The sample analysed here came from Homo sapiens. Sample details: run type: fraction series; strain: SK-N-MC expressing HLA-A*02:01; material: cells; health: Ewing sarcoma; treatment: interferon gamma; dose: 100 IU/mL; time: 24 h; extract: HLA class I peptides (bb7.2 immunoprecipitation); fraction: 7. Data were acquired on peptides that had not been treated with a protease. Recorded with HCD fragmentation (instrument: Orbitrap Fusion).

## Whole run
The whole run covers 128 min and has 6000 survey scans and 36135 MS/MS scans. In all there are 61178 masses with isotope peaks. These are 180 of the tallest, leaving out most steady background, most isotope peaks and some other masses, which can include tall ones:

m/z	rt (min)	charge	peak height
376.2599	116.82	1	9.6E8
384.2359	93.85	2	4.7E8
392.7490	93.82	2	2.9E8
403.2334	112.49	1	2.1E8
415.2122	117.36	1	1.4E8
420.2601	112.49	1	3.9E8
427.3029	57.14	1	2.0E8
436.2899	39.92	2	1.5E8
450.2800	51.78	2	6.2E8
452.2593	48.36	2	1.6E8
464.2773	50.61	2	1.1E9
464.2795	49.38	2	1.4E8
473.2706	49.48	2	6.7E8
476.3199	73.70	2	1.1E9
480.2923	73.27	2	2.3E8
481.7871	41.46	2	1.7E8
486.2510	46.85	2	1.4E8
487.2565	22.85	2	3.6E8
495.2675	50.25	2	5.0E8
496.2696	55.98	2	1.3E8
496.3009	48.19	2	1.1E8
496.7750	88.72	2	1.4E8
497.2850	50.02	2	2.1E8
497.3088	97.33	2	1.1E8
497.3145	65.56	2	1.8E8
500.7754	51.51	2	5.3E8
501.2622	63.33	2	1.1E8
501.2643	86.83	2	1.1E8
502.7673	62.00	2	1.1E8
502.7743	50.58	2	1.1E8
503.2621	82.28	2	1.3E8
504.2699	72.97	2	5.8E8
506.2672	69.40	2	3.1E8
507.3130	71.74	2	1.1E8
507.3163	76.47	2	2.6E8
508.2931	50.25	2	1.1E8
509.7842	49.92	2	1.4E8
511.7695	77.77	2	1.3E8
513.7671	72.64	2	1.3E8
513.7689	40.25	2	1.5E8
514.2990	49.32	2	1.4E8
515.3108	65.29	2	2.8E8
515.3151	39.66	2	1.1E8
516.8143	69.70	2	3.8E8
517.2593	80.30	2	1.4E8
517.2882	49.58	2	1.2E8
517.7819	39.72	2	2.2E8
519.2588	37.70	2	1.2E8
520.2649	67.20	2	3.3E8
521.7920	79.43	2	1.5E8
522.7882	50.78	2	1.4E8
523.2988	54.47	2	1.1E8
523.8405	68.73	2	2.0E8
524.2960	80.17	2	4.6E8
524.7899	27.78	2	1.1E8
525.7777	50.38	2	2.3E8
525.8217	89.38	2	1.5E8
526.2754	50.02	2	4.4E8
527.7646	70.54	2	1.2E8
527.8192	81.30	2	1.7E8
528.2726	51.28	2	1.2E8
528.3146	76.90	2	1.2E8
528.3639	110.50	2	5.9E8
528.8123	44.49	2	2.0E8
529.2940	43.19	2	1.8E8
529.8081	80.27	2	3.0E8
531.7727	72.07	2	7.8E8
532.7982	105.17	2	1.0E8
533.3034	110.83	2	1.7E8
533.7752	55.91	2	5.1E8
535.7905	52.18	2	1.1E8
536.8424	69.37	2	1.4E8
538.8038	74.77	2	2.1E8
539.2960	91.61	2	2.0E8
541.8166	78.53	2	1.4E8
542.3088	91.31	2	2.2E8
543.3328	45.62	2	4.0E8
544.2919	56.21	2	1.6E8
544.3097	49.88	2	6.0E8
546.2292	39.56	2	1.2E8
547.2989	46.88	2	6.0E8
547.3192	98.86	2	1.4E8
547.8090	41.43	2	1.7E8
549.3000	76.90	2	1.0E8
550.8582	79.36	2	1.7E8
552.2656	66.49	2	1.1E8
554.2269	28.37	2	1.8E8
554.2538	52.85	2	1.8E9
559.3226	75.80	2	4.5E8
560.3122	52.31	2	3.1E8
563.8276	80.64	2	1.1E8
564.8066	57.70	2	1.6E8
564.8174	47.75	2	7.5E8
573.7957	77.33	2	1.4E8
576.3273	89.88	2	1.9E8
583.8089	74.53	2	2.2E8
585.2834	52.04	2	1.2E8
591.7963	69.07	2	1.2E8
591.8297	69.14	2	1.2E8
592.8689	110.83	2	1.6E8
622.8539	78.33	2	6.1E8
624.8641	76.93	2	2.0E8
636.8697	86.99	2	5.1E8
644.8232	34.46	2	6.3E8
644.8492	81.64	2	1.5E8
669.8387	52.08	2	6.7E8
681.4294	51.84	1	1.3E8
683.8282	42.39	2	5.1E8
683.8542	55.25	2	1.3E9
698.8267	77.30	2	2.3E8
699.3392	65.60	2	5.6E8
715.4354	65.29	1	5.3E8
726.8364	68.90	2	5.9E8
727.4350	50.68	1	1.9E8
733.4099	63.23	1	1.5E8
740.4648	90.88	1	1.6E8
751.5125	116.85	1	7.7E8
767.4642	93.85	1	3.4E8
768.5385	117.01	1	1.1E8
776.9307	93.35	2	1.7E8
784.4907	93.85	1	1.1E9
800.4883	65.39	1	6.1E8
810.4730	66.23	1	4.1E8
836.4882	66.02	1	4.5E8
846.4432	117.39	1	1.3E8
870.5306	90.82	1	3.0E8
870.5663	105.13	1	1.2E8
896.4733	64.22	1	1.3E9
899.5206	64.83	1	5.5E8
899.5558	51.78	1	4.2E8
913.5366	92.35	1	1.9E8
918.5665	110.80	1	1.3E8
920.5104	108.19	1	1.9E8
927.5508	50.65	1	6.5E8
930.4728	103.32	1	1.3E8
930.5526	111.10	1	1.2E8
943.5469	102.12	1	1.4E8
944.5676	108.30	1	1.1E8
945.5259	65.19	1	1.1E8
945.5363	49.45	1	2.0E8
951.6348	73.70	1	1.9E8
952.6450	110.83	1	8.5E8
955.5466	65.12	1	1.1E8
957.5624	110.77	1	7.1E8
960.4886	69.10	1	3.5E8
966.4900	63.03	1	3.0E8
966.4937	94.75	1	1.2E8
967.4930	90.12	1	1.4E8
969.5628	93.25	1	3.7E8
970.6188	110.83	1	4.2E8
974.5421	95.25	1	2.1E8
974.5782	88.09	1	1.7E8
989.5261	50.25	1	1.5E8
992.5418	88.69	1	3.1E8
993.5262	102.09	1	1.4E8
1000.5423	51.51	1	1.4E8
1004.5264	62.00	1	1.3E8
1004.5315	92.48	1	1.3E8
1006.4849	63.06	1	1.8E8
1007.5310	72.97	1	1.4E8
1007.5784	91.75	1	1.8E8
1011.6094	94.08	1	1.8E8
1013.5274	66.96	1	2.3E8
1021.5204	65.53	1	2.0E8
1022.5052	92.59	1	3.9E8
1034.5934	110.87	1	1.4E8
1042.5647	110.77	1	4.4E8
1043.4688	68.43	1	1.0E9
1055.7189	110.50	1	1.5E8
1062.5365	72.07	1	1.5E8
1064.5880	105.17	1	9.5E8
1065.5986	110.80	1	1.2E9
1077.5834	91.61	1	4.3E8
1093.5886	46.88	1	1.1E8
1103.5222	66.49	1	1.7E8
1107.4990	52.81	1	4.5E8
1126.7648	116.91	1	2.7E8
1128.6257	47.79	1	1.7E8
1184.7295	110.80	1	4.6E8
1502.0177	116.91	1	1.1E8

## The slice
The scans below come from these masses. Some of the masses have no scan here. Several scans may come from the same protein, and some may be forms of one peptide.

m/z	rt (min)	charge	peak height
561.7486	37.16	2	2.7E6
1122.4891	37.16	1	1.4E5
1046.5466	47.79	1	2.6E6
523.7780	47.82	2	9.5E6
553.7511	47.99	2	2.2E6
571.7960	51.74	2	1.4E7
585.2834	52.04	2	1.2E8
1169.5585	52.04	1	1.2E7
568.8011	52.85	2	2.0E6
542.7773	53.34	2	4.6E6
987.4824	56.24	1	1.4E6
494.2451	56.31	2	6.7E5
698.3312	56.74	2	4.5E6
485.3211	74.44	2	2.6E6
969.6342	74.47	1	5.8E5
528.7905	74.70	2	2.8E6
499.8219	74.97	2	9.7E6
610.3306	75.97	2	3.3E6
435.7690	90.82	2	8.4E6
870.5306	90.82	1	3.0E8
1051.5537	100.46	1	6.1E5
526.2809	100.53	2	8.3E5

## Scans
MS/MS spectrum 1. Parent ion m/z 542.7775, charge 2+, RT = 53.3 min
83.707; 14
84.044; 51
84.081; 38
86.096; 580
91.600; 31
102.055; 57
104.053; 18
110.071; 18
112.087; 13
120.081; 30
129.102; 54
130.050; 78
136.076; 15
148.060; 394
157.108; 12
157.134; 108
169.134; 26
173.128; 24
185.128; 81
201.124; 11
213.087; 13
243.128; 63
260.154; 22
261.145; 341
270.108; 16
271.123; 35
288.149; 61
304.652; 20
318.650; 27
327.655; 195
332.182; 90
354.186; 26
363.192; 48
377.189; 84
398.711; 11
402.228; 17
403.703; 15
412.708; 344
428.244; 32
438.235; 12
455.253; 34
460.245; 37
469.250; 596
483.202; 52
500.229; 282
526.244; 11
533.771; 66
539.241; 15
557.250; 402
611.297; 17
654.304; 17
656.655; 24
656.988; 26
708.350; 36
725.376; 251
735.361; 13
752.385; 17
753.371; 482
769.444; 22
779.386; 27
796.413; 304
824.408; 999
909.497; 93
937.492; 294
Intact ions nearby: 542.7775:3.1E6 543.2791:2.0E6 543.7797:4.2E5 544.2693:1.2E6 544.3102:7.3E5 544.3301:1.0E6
Fragment assignments: immonium E-H2O 84.044, immonium L/I 86.096, immonium E 102.055, immonium M 104.053, immonium R-NH3 112.087, y_1-H2O+ 130.050, y_1+ 148.060, internal-AL-CO 157.134, internal-AL 185.128, internal-PD 213.087, a_2+ 260.154, y_2+ 261.145, internal-PDG 270.108, b_2-NH3+ 271.123, b_2+ 288.149, b_6-H2O++ 318.650, b_6++ 327.655, y_3+ 332.182, b_7++ 377.189, b_8-H2O++ 403.703, b_8++ 412.708, b_9-H2O++ 460.245, b_9++ 469.250, b_4-NH3+ 483.202, b_4+ 500.229, precursor-H2O++ 533.771, b_5-H2O+ 539.241, b_5+ 557.250, b_6+ 654.304, a_7+ 725.376, b_7-H2O+ 735.361, b_7+ 753.371, y_8-H2O+ 779.386, a_8+ 796.413, b_8+ 824.408, a_9+ 909.497, b_9+ 937.492
What it could be:
1. RMPDGPVALE	99%
Protein: Cytoplasmic dynein 1 heavy chain 1 (DYNC1H1, Q14204)

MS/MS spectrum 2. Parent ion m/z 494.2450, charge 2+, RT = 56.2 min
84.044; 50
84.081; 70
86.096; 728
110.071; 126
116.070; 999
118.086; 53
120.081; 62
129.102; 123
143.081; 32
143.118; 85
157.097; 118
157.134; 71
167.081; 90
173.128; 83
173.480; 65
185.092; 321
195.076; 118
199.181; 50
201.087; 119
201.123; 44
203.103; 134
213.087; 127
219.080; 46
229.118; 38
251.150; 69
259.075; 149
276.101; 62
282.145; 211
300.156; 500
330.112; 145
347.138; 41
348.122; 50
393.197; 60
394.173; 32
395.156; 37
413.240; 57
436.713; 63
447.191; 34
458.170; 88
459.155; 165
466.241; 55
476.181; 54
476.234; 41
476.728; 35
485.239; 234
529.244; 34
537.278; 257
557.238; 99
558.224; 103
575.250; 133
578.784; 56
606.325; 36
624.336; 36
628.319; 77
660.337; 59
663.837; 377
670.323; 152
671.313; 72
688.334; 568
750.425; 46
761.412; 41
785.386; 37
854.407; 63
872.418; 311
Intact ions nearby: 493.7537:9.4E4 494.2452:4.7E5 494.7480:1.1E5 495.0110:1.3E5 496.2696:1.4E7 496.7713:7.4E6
Fragment assignments: immonium E-H2O 84.044, immonium L/I 86.096, y_1+ 116.070, y_2-H2O+ 185.092, internal-AE 201.087, internal-EV-CO 201.123, y_2+ 203.103, internal-M(ox)A 219.080, internal-EV 229.118, b_2-NH3+ 259.075, b_2+ 276.101, y_3-H2O+ 282.145, y_3+ 300.156, b_3-NH3+ 330.112, b_3+ 347.138, internal-M(ox)AE 348.122, y_4+ 413.240, internal-M(ox)AEV 447.191, b_4-H2O+ 458.170, b_4-NH3+ 459.155, b_4+ 476.181, precursor-H2O++ 485.239, b_5-H2O+ 557.238, b_5-NH3+ 558.224, b_5+ 575.250, b_6-CH4SO+ 624.336, a_6+ 660.337, b_6-H2O+ 670.323, b_6-NH3+ 671.313, b_6+ 688.334, b_7+ 785.386, b_8-H2O+ 854.407, b_8+ 872.418
What it could be:
1. QM(ox)AEVLPSP	99%
Protein: DNA topoisomerase 2-alpha (TOP2A, P11388)

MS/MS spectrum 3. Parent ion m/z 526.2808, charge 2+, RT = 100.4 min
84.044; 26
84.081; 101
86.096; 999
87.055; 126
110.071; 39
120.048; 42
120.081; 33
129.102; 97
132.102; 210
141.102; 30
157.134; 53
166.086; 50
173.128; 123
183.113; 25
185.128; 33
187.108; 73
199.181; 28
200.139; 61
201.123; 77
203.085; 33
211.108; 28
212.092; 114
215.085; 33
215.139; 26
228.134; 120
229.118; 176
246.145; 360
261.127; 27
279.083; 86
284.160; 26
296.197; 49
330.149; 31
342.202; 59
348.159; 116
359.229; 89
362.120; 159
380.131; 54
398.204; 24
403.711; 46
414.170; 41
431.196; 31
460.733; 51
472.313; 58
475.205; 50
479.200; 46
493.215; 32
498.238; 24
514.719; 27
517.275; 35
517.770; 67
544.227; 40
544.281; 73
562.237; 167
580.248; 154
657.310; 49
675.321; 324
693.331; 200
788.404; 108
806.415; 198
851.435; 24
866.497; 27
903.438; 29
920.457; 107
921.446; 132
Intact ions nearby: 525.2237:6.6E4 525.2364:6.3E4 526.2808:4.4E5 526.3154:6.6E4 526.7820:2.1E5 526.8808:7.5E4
Fragment assignments: immonium L/I 86.096, immonium N 87.055, y_1+ 132.102, a_2+ 173.128, b_2-H2O+ 183.113, b_2+ 201.123, internal-TI 215.139, y_2-H2O+ 228.134, y_2-NH3+ 229.118, y_2+ 246.145, internal-LM(ox) 261.127, internal-M(ox)M 279.083, b_3-CH4SO+ 284.160, b_3-H2O+ 330.149, y_3-NH3+ 342.202, b_3+ 348.159, y_3+ 359.229, internal-M(ox)MT-H2O 362.120, internal-M(ox)MT 380.131, y_4+ 472.313, b_4+ 479.200, internal-LM(ox)MT 493.215, precursor-H2O++ 517.275, precursor-NH3++ 517.770, b_5-H2O+ 562.237, b_5+ 580.248, b_6-H2O+ 675.321, b_6+ 693.331, b_7-H2O+ 788.404, b_7+ 806.415, y_7+ 851.435, b_8-NH3+ 903.438, b_8+ 920.457
What it could be:
1. SLM(ox)MTIINL	99%
Protein: DNA topoisomerase 2-alpha (TOP2A, P11388)

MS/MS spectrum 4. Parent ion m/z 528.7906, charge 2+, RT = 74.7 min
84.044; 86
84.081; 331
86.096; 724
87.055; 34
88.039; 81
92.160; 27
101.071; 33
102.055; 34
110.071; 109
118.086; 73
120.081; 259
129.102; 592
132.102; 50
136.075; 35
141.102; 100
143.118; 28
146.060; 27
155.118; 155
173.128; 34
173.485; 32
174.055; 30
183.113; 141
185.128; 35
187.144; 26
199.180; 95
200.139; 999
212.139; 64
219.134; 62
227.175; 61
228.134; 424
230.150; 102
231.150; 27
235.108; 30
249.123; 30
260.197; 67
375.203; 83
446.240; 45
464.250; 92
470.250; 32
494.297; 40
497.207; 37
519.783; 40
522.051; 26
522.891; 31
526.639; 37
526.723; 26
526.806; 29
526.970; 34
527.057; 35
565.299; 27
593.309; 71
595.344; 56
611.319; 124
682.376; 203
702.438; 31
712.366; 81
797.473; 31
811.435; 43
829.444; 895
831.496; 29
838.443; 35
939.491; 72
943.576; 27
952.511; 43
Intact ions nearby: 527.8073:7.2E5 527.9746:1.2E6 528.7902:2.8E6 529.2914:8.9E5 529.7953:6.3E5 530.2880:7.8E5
Fragment assignments: immonium K-NH3 84.081, immonium L/I 86.096, a_1+ 87.055, y_1+ 118.086, immonium F 120.081, a_2+ 200.139, internal-TK-H2O 212.139, y_2+ 219.134, b_2+ 228.134, internal-TK 230.150, internal-FS 235.108, internal-FT 249.123, b_3+ 375.203, internal-FSTK 464.250, b_8++ 470.250, y_4+ 494.297, precursor-H2O++ 519.783, y_5+ 595.344, y_6+ 682.376, y_7-H2O+ 811.435, y_7+ 829.444, b_7+ 838.443, b_8+ 939.491
What it could be:
1. NIFSTKFTV	99%
Protein: DNA topoisomerase 2-alpha (TOP2A, P11388) (or a close relative)

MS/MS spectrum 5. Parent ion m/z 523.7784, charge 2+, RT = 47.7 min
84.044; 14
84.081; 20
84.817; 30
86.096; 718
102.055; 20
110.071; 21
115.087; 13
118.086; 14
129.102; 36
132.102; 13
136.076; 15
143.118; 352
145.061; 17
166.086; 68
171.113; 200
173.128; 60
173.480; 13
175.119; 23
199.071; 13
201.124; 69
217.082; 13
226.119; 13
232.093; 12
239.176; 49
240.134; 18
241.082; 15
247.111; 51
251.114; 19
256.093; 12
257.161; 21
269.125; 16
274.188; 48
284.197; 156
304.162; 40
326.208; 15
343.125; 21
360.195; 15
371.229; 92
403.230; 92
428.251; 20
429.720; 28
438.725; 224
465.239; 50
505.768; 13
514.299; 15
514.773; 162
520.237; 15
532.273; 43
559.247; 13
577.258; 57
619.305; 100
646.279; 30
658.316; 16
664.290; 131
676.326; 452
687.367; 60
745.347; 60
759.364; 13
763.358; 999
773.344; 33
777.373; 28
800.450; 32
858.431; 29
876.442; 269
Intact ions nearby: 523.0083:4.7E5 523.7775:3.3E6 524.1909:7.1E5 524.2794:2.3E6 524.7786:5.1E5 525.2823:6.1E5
Fragment assignments: immonium E-H2O 84.044, immonium L/I 86.096, immonium E 102.055, y_1+ 118.086, a_2+ 143.118, internal-SG 145.061, b_2+ 171.113, internal-LS-CO 173.128, internal-SE-H2O 199.071, internal-LS 201.124, internal-SE 217.082, internal-SGS 232.093, y_2-NH3+ 257.161, y_2+ 274.188, b_3+ 284.197, b_4+ 371.229, y_3+ 403.230, b_5+ 428.251, y_8-H2O++ 429.720, y_8++ 438.725, b_9++ 465.239, precursor-H2O++ 514.773, y_4+ 532.273, y_5+ 619.305, y_6-H2O+ 658.316, y_6+ 676.326, y_7-H2O+ 745.347, y_7+ 763.358, y_8-H2O+ 858.431, y_8+ 876.442
What it could be:
1. GLLSGSEERV	99%
Protein: Cytoplasmic dynein 1 heavy chain 1 (DYNC1H1, Q14204)

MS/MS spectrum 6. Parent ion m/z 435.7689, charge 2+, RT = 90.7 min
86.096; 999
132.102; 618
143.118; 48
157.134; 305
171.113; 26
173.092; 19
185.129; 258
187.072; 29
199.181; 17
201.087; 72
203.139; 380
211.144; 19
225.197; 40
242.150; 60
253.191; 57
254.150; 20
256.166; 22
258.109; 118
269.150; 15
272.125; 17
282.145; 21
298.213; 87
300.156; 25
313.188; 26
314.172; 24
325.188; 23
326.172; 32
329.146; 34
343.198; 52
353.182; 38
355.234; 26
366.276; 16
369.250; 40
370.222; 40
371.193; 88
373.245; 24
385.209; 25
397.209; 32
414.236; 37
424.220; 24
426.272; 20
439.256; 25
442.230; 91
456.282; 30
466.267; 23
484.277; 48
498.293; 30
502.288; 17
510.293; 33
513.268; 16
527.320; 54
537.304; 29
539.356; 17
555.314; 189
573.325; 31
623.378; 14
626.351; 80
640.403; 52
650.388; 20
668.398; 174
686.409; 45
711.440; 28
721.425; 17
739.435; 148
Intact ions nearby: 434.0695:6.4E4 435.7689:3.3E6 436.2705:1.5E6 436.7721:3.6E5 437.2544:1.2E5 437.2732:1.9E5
Fragment assignments: immonium L/I 86.096, y_1+ 132.102, internal-GI-CO 143.118, a_2+ 157.134, internal-GI 171.113, internal-AE-CO 173.092, b_2+ 185.129, internal-EG 187.072, internal-AE 201.087, y_2+ 203.139, internal-GIA 242.150, internal-AEG 258.109, internal-EGI-H2O 282.145, b_3+ 298.213, internal-EGI 300.156, internal-IAE 314.172, y_4-H2O+ 355.234, b_4+ 369.250, internal-IAEG 371.193, y_4+ 373.245, y_5-H2O+ 484.277, b_5+ 498.293, y_5+ 502.288, a_6+ 527.320, b_6-H2O+ 537.304, b_6+ 555.314, y_6+ 573.325, a_7+ 640.403, b_7-H2O+ 650.388, b_7+ 668.398, y_7+ 686.409, a_8+ 711.440, b_8-H2O+ 721.425, b_8+ 739.435
What it could be:
1. ALIAEGIAL	99%
Protein: Cytoplasmic dynein 1 heavy chain 1 (DYNC1H1, Q14204)

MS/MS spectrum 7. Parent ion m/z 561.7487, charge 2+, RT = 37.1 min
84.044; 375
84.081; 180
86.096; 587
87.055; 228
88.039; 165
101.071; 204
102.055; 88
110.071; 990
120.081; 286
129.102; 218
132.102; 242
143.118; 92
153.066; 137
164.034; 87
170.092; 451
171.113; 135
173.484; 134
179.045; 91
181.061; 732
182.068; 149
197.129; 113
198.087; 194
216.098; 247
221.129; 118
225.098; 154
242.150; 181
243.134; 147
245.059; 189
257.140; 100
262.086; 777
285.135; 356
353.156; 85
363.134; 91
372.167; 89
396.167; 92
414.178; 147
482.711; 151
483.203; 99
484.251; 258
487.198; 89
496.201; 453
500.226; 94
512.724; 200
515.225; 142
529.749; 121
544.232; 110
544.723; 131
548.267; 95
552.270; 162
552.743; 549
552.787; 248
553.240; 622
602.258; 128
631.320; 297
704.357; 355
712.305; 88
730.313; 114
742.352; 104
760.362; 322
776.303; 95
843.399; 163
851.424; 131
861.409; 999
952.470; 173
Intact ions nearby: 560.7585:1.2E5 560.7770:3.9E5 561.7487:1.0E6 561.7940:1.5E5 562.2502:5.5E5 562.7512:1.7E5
Fragment assignments: immonium E-H2O 84.044, immonium L/I 86.096, a_1+ 87.055, immonium Q 101.071, immonium E 102.055, immonium H 110.071, immonium F 120.081, y_1+ 132.102, b_2-CH4SO+ 198.087, internal-SQ 216.098, internal-HS 225.098, y_2-H2O+ 242.150, y_2-NH3+ 243.134, b_2-NH3+ 245.059, internal-FH-CO 257.140, b_2+ 262.086, internal-FH 285.135, internal-HSQ 353.156, b_3+ 363.134, y_6-NH3++ 372.167, internal-EFH-H2O 396.167, internal-EFH 414.178, y_4+ 484.251, b_8-H2O++ 487.198, b_8++ 496.201, internal-FHSQ 500.226, internal-TEFH 515.225, precursor-CH4SO++ 529.749, precursor-H2O++ 552.743, precursor-NH3++ 553.240, y_5+ 631.320, b_6-CH4SO+ 712.305, y_6-H2O+ 742.352, y_6+ 760.362, b_6+ 776.303, y_7-H2O+ 843.399, y_7+ 861.409
What it could be:
1. NM(ox)TEFHSQI	99%
Protein: Cytoplasmic dynein 1 heavy chain 1 (DYNC1H1, Q14204)

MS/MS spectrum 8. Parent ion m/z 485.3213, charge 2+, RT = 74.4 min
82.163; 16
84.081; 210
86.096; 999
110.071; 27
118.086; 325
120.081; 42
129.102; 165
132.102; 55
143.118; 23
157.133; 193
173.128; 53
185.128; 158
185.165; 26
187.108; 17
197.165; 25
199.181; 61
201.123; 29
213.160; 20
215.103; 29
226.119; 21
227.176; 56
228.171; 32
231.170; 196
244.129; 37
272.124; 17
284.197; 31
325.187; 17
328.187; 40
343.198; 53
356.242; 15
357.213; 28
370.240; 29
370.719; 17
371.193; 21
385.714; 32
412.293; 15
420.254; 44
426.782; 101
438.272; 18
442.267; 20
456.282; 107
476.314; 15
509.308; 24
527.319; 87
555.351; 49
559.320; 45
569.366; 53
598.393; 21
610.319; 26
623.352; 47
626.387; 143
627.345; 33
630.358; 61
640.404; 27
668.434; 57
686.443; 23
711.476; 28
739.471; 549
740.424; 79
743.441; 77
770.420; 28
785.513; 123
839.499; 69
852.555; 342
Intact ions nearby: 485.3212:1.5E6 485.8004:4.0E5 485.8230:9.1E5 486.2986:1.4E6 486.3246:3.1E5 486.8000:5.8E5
Fragment assignments: immonium K-NH3 84.081, immonium L/I 86.096, y_1+ 118.086, a_2+ 157.133, b_2+ 185.128, internal-DV-CO 187.108, internal-LL-CO 199.181, y_2-H2O+ 213.160, internal-DV 215.103, internal-LL 227.176, internal-VK 228.171, y_2+ 231.170, internal-KD 244.129, b_3+ 284.197, internal-DVL 328.187, internal-VKD 343.198, b_7++ 370.240, b_4+ 412.293, b_8++ 426.782, internal-VKDV 442.267, internal-IVKD 456.282, precursor-H2O++ 476.314, b_5-H2O+ 509.308, b_5+ 527.319, a_6+ 598.393, b_6+ 626.387, y_6-H2O+ 668.434, y_6+ 686.443, a_7+ 711.476, b_7+ 739.471, y_7+ 785.513, b_8+ 852.555
What it could be:
1. AIVKDVLLV	99%
Protein: Cytoplasmic dynein 1 heavy chain 1 (DYNC1H1, Q14204)

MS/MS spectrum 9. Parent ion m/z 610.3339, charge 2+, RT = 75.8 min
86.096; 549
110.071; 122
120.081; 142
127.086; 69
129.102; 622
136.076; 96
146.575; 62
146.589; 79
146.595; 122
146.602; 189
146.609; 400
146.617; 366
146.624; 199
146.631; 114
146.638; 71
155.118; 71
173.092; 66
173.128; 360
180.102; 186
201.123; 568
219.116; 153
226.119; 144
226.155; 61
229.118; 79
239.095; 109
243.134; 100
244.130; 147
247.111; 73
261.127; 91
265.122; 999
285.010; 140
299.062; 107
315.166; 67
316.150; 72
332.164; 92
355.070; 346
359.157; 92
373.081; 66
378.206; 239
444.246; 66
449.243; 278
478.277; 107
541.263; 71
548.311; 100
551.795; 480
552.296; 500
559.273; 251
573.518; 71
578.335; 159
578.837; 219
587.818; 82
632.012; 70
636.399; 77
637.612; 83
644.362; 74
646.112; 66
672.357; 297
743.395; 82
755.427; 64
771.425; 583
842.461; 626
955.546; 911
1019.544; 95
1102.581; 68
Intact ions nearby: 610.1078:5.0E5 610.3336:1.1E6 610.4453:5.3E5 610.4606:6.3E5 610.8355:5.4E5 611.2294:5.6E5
Fragment assignments: immonium L/I 86.096, a_2+ 173.128, b_2+ 201.123, internal-LD 229.118, internal-DK 244.130, y_2-H2O+ 247.111, internal-LM(ox) 261.127, y_2+ 265.122, b_3+ 316.150, internal-ALM(ox) 332.164, internal-DKD 359.157, y_3+ 378.206, b_4+ 444.246, y_4+ 449.243, b_9++ 478.277, b_5-H2O+ 541.263, y_5+ 548.311, b_10++ 551.795, b_10++ iso1 552.296, b_5+ 559.273, precursor-CH4SO++ 578.335, precursor-CH4SO++ iso1 578.837, a_6+ 644.362, b_6+ 672.357, b_7+ 771.425, b_8+ 842.461, b_9+ 955.546, y_9+ 1019.544, b_10+ 1102.581
What it could be:
1. SLDKDIVALM(ox)V	99%
Protein: DNA topoisomerase 2-alpha (TOP2A, P11388)

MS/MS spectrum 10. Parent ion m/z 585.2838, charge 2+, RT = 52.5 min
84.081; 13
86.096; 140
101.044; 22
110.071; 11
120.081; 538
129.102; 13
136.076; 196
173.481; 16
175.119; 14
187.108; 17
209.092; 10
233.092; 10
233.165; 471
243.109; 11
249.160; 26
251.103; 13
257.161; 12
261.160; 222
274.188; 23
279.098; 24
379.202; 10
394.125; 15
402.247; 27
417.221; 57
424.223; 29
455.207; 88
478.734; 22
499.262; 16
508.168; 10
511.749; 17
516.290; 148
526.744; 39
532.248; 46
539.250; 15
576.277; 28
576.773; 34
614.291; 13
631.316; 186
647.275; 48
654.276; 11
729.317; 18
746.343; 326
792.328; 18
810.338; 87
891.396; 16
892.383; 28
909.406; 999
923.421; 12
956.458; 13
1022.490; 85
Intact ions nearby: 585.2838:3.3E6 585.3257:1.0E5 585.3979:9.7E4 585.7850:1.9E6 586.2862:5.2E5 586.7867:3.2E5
Fragment assignments: immonium L/I 86.096, immonium F 120.081, immonium Y 136.076, a_2+ 233.165, internal-NQ 243.109, internal-YD-CO 251.103, y_2-NH3+ 257.161, b_2+ 261.160, y_2+ 274.188, internal-YD 279.098, internal-YDD 394.125, y_3+ 402.247, b_3+ 424.223, y_7++ 455.207, y_4-NH3+ 499.262, internal-YDDN 508.168, y_8++ 511.749, y_4+ 516.290, b_8++ 526.744, b_4+ 539.250, precursor-H2O++ 576.277, precursor-NH3++ 576.773, y_5-NH3+ 614.291, y_5+ 631.316, b_5+ 654.276, y_6-NH3+ 729.317, y_6+ 746.343, y_7-H2O+ 891.396, y_7-NH3+ 892.383, y_7+ 909.406, y_8+ 1022.490
What it could be:
1. FLYDDNQRV	99%
Protein: DNA topoisomerase 2-alpha (TOP2A, P11388) (or a close relative)

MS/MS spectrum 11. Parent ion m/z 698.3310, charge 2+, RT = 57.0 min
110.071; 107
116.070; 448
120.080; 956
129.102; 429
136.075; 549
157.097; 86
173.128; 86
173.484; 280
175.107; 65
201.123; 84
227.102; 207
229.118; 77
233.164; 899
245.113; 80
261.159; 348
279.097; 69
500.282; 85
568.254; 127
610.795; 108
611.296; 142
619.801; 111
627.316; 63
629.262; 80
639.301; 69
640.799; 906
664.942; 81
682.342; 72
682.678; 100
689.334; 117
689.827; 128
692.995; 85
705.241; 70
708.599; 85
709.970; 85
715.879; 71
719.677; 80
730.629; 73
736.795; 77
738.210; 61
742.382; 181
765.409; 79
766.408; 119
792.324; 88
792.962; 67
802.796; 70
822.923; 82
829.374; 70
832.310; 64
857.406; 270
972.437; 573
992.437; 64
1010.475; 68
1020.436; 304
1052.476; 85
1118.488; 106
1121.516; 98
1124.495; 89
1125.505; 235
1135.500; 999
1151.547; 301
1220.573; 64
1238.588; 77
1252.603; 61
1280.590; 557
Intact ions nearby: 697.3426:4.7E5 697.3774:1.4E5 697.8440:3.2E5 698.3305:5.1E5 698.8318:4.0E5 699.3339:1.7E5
Relative to scan 10, this peptide measures about 226.09 Da heavier. Shared peaks include scan 10's b_2+. Moved by the same mass: scan 10's y_2+ to 500.282 (y_4+ here), y_4+ to 742.382 (y_6+ here), y_5+ to 857.406 (y_7+ here), y_6+ to 972.437 (y_8+ here), y_7+ to 1135.500 (y_9+ here).
Fragment assignments: y_1+ 116.070, immonium F 120.080, immonium Y 136.075, internal-VE-CO 201.123, y_2-H2O+ 227.102, internal-VE 229.118, a_2+ 233.164, y_2+ 245.113, b_2+ 261.159, internal-YD 279.097, y_4+ 500.282, y_9++ 568.254, b_10++ 640.799, y_6+ 742.382, y_7+ 857.406, y_8+ 972.437, b_8+ 1052.476, y_9+ 1135.500, b_9+ 1151.547, b_10+ 1280.590
What it could be:
1. FLYDDNQRVEP	99%
Protein: DNA topoisomerase 2-alpha (TOP2A, P11388) (or a close relative)

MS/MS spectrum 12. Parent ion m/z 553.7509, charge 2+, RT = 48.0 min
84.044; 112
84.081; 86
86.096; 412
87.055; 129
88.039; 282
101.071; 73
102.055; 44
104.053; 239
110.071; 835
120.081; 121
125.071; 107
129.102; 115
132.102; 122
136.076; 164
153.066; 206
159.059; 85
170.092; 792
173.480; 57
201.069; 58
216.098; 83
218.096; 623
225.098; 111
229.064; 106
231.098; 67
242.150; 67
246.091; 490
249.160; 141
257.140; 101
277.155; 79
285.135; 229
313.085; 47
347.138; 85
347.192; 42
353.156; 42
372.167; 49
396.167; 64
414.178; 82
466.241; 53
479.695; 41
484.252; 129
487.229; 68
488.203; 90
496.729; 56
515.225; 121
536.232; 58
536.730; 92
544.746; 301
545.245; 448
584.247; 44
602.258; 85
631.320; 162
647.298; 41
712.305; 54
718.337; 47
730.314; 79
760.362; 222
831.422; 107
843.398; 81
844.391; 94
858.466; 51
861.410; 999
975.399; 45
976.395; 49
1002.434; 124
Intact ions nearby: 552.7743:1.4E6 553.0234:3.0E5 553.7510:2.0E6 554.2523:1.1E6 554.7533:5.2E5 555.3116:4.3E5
Compared with scan 7, the neutral mass is about 16.00 Da lighter. The peaks in common include that scan's y_1+, y_4+, y_5+, y_6+ and y_7+. Shifted by that mass, divided by the ion's charge: scan 7's b_2+ to 246.091, b_3+ to 347.138, b_8++ to 488.203.
Fragment assignments: immonium E-H2O 84.044, immonium L/I 86.096, a_1+ 87.055, immonium Q 101.071, immonium E 102.055, immonium M 104.053, immonium H 110.071, immonium F 120.081, y_1+ 132.102, internal-SQ 216.098, a_2+ 218.096, internal-HS 225.098, b_2-NH3+ 229.064, internal-TE 231.098, y_2-H2O+ 242.150, b_2+ 246.091, internal-FH-CO 257.140, internal-FH 285.135, b_3+ 347.138, y_3+ 347.192, internal-HSQ 353.156, internal-FHS 372.167, internal-EFH-H2O 396.167, internal-EFH 414.178, y_4-H2O+ 466.241, y_4+ 484.252, b_8++ 488.203, y_8++ 496.729, internal-TEFH 515.225, precursor-H2O++ 544.746, y_5+ 631.320, y_6+ 760.362, y_7-H2O+ 843.398, y_7-NH3+ 844.391, y_7+ 861.410, b_8+ 975.399, b_8+ iso1 976.395
What it could be:
1. NMTEFHSQI	99%
Protein: Cytoplasmic dynein 1 heavy chain 1 (DYNC1H1, Q14204)

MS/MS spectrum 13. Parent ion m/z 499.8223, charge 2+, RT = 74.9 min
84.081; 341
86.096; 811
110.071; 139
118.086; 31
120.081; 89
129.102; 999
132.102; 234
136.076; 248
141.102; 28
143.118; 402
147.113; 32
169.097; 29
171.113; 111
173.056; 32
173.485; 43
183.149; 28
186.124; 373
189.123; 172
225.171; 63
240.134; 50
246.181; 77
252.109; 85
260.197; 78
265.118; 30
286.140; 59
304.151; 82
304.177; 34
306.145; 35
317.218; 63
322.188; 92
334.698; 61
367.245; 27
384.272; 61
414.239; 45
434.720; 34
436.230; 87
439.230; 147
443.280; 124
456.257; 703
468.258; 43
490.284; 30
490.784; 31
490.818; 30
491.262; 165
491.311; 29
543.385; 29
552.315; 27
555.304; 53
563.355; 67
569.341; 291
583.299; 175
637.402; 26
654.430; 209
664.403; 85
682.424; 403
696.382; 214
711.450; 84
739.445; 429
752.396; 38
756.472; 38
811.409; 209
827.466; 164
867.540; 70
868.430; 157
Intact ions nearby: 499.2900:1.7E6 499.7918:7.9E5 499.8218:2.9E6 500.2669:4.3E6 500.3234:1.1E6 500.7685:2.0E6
Fragment assignments: immonium K-NH3 84.081, immonium L/I 86.096, y_1+ 132.102, y_2+ 260.197, y_3+ 317.218, b_4-NH3+ 439.230, b_4+ 456.257, precursor-H2O++ 490.818, precursor-NH3++ 491.311, y_5+ 543.385, b_5-NH3+ 552.315, b_5+ 569.341, a_6+ 654.430, b_6+ 682.424, a_7+ 711.450, b_7+ 739.445, b_8+ 867.540
What it could be:
1. RLADLLGKI	99%
Protein: Cytoplasmic dynein 1 heavy chain 1 (DYNC1H1, Q14204)
Looks chimeric with: GIYTGFIKV (2+), giving y_1+ 118.086, b_2+ 171.113, y_2+ 246.181, y_5+ 563.355, y_6+ 664.403, b_7+ 752.396, y_7+ 827.466

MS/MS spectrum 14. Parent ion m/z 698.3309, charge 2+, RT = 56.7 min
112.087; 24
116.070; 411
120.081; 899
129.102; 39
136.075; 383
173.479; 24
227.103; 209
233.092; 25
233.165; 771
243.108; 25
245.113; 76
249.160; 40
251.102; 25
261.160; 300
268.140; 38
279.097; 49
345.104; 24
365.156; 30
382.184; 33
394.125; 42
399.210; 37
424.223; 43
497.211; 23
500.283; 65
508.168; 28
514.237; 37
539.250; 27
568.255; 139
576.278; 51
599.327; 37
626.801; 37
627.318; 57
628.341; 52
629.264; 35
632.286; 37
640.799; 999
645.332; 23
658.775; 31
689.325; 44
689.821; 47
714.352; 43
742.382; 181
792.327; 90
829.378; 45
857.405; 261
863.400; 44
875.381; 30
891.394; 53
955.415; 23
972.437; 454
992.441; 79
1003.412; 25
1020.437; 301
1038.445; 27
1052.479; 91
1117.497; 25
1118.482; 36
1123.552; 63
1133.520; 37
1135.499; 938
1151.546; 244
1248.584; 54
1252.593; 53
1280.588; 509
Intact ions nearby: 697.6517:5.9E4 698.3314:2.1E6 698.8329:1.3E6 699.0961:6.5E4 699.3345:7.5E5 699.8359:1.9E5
The same precursor as scan 11 and at about the same time. Shared peaks include that scan's y_1+, y_2+, y_4+, y_6+, y_7+, y_8+, y_9+ and y_9++.
Fragment assignments: immonium R-NH3 112.087, y_1+ 116.070, immonium F 120.081, immonium Y 136.075, y_2-H2O+ 227.103, a_2+ 233.165, internal-NQ 243.108, y_2+ 245.113, internal-YD-CO 251.102, b_2+ 261.160, internal-YD 279.097, internal-DDN 345.104, internal-YDD 394.125, internal-NQR 399.210, b_3+ 424.223, y_4+ 500.283, internal-YDDN 508.168, internal-DNQR 514.237, b_4+ 539.250, y_9++ 568.255, b_9++ 576.278, y_5+ 628.341, b_10-NH3++ 632.286, b_10++ 640.799, precursor-H2O++ 689.325, precursor-NH3++ 689.821, y_6+ 742.382, y_7+ 857.405, y_8-NH3+ 955.415, y_8+ 972.437, b_8+ 1052.479, y_9-H2O+ 1117.497, y_9-NH3+ 1118.482, a_9+ 1123.552, y_9+ 1135.499, b_9+ 1151.546, y_10+ 1248.584, a_10+ 1252.593, b_10+ 1280.588
What it could be:
1. FLYDDNQRVEP	99%
Protein: DNA topoisomerase 2-alpha (TOP2A, P11388) (or a close relative)

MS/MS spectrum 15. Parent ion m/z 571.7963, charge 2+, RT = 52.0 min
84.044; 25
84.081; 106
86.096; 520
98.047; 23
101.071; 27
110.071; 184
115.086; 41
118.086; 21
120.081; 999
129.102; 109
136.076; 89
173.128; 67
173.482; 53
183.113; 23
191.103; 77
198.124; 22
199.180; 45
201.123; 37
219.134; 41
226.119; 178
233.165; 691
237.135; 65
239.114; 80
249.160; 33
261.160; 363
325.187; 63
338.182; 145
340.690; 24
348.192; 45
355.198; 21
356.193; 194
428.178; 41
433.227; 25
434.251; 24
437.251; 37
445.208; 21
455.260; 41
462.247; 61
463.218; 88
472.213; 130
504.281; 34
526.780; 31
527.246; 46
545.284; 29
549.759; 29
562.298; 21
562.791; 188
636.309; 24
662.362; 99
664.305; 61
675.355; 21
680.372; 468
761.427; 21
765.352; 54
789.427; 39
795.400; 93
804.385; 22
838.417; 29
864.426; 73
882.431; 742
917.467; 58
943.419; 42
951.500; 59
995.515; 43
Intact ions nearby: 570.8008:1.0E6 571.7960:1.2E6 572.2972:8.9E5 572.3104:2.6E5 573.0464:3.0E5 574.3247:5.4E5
Fragment assignments: immonium Q-NH3 84.044, immonium L/I 86.096, immonium Q 101.071, immonium H 110.071, y_1+ 118.086, immonium F 120.081, internal-PQ-CO 198.124, y_2-H2O+ 201.123, y_2+ 219.134, internal-PQ 226.119, a_2+ 233.165, internal-VH 237.135, internal-HT 239.114, b_2+ 261.160, internal-PQV 325.187, y_3-H2O+ 338.182, y_6++ 340.690, b_3+ 348.192, y_3+ 356.193, internal-SDPQ 428.178, y_4-H2O+ 437.251, b_4-H2O+ 445.208, y_4+ 455.260, internal-PQVH 462.247, b_4+ 463.218, precursor-H2O++ 562.791, y_6-H2O+ 662.362, y_6+ 680.372, y_7+ 795.400, y_8-H2O+ 864.426, y_8+ 882.431, y_9+ 995.515
What it could be:
1. FLSDPQVHTV	99%
Protein: Cytoplasmic dynein 1 heavy chain 1 (DYNC1H1, Q14204)

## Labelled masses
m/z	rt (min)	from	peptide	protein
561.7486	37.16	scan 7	NM(ox)TEFHSQI	DYNC1H1
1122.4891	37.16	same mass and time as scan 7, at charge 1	NM(ox)TEFHSQI	DYNC1H1
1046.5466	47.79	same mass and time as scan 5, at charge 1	GLLSGSEERV	DYNC1H1
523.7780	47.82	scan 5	GLLSGSEERV	DYNC1H1
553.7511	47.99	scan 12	NMTEFHSQI	DYNC1H1
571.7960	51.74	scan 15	FLSDPQVHTV	DYNC1H1
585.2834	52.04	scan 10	FLYDDNQRV	TOP2A (or a close relative)
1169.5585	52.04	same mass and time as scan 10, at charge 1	FLYDDNQRV	TOP2A (or a close relative)
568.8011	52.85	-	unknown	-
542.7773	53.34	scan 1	RMPDGPVALE	DYNC1H1
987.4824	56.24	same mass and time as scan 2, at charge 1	QM(ox)AEVLPSP	TOP2A
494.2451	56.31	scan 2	QM(ox)AEVLPSP	TOP2A
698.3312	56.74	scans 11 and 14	FLYDDNQRVEP	TOP2A (or a close relative)
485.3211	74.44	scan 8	AIVKDVLLV	DYNC1H1
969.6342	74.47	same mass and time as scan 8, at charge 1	AIVKDVLLV	DYNC1H1
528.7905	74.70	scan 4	NIFSTKFTV	TOP2A (or a close relative)
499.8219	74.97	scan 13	RLADLLGKI	DYNC1H1
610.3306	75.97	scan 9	SLDKDIVALM(ox)V	TOP2A
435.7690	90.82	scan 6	ALIAEGIAL	DYNC1H1
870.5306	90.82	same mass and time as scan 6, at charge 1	ALIAEGIAL	DYNC1H1
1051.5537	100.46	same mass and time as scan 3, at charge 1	SLM(ox)MTIINL	TOP2A
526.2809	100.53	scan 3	SLM(ox)MTIINL	TOP2A

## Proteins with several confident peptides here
- Scans 1, 5, 6, 7, 8, 12, 13 and 15: 7 peptides of Cytoplasmic dynein 1 heavy chain 1 (DYNC1H1, Q14204). These scans cover residues 68-77, 814-822, 1025-1034, 1138-1146, 1310-1319, 1444-1452 and 1603-1611 of its 4646 residues.
- Scans 2, 3, 4, 9, 10, 11 and 14: 6 peptides of DNA topoisomerase 2-alpha (TOP2A, P11388). These scans cover residues 171-179, 230-240, 763-771, 828-838 and 1206-1214 of its 1531 residues. 3 of the peptides could also come from a close relative.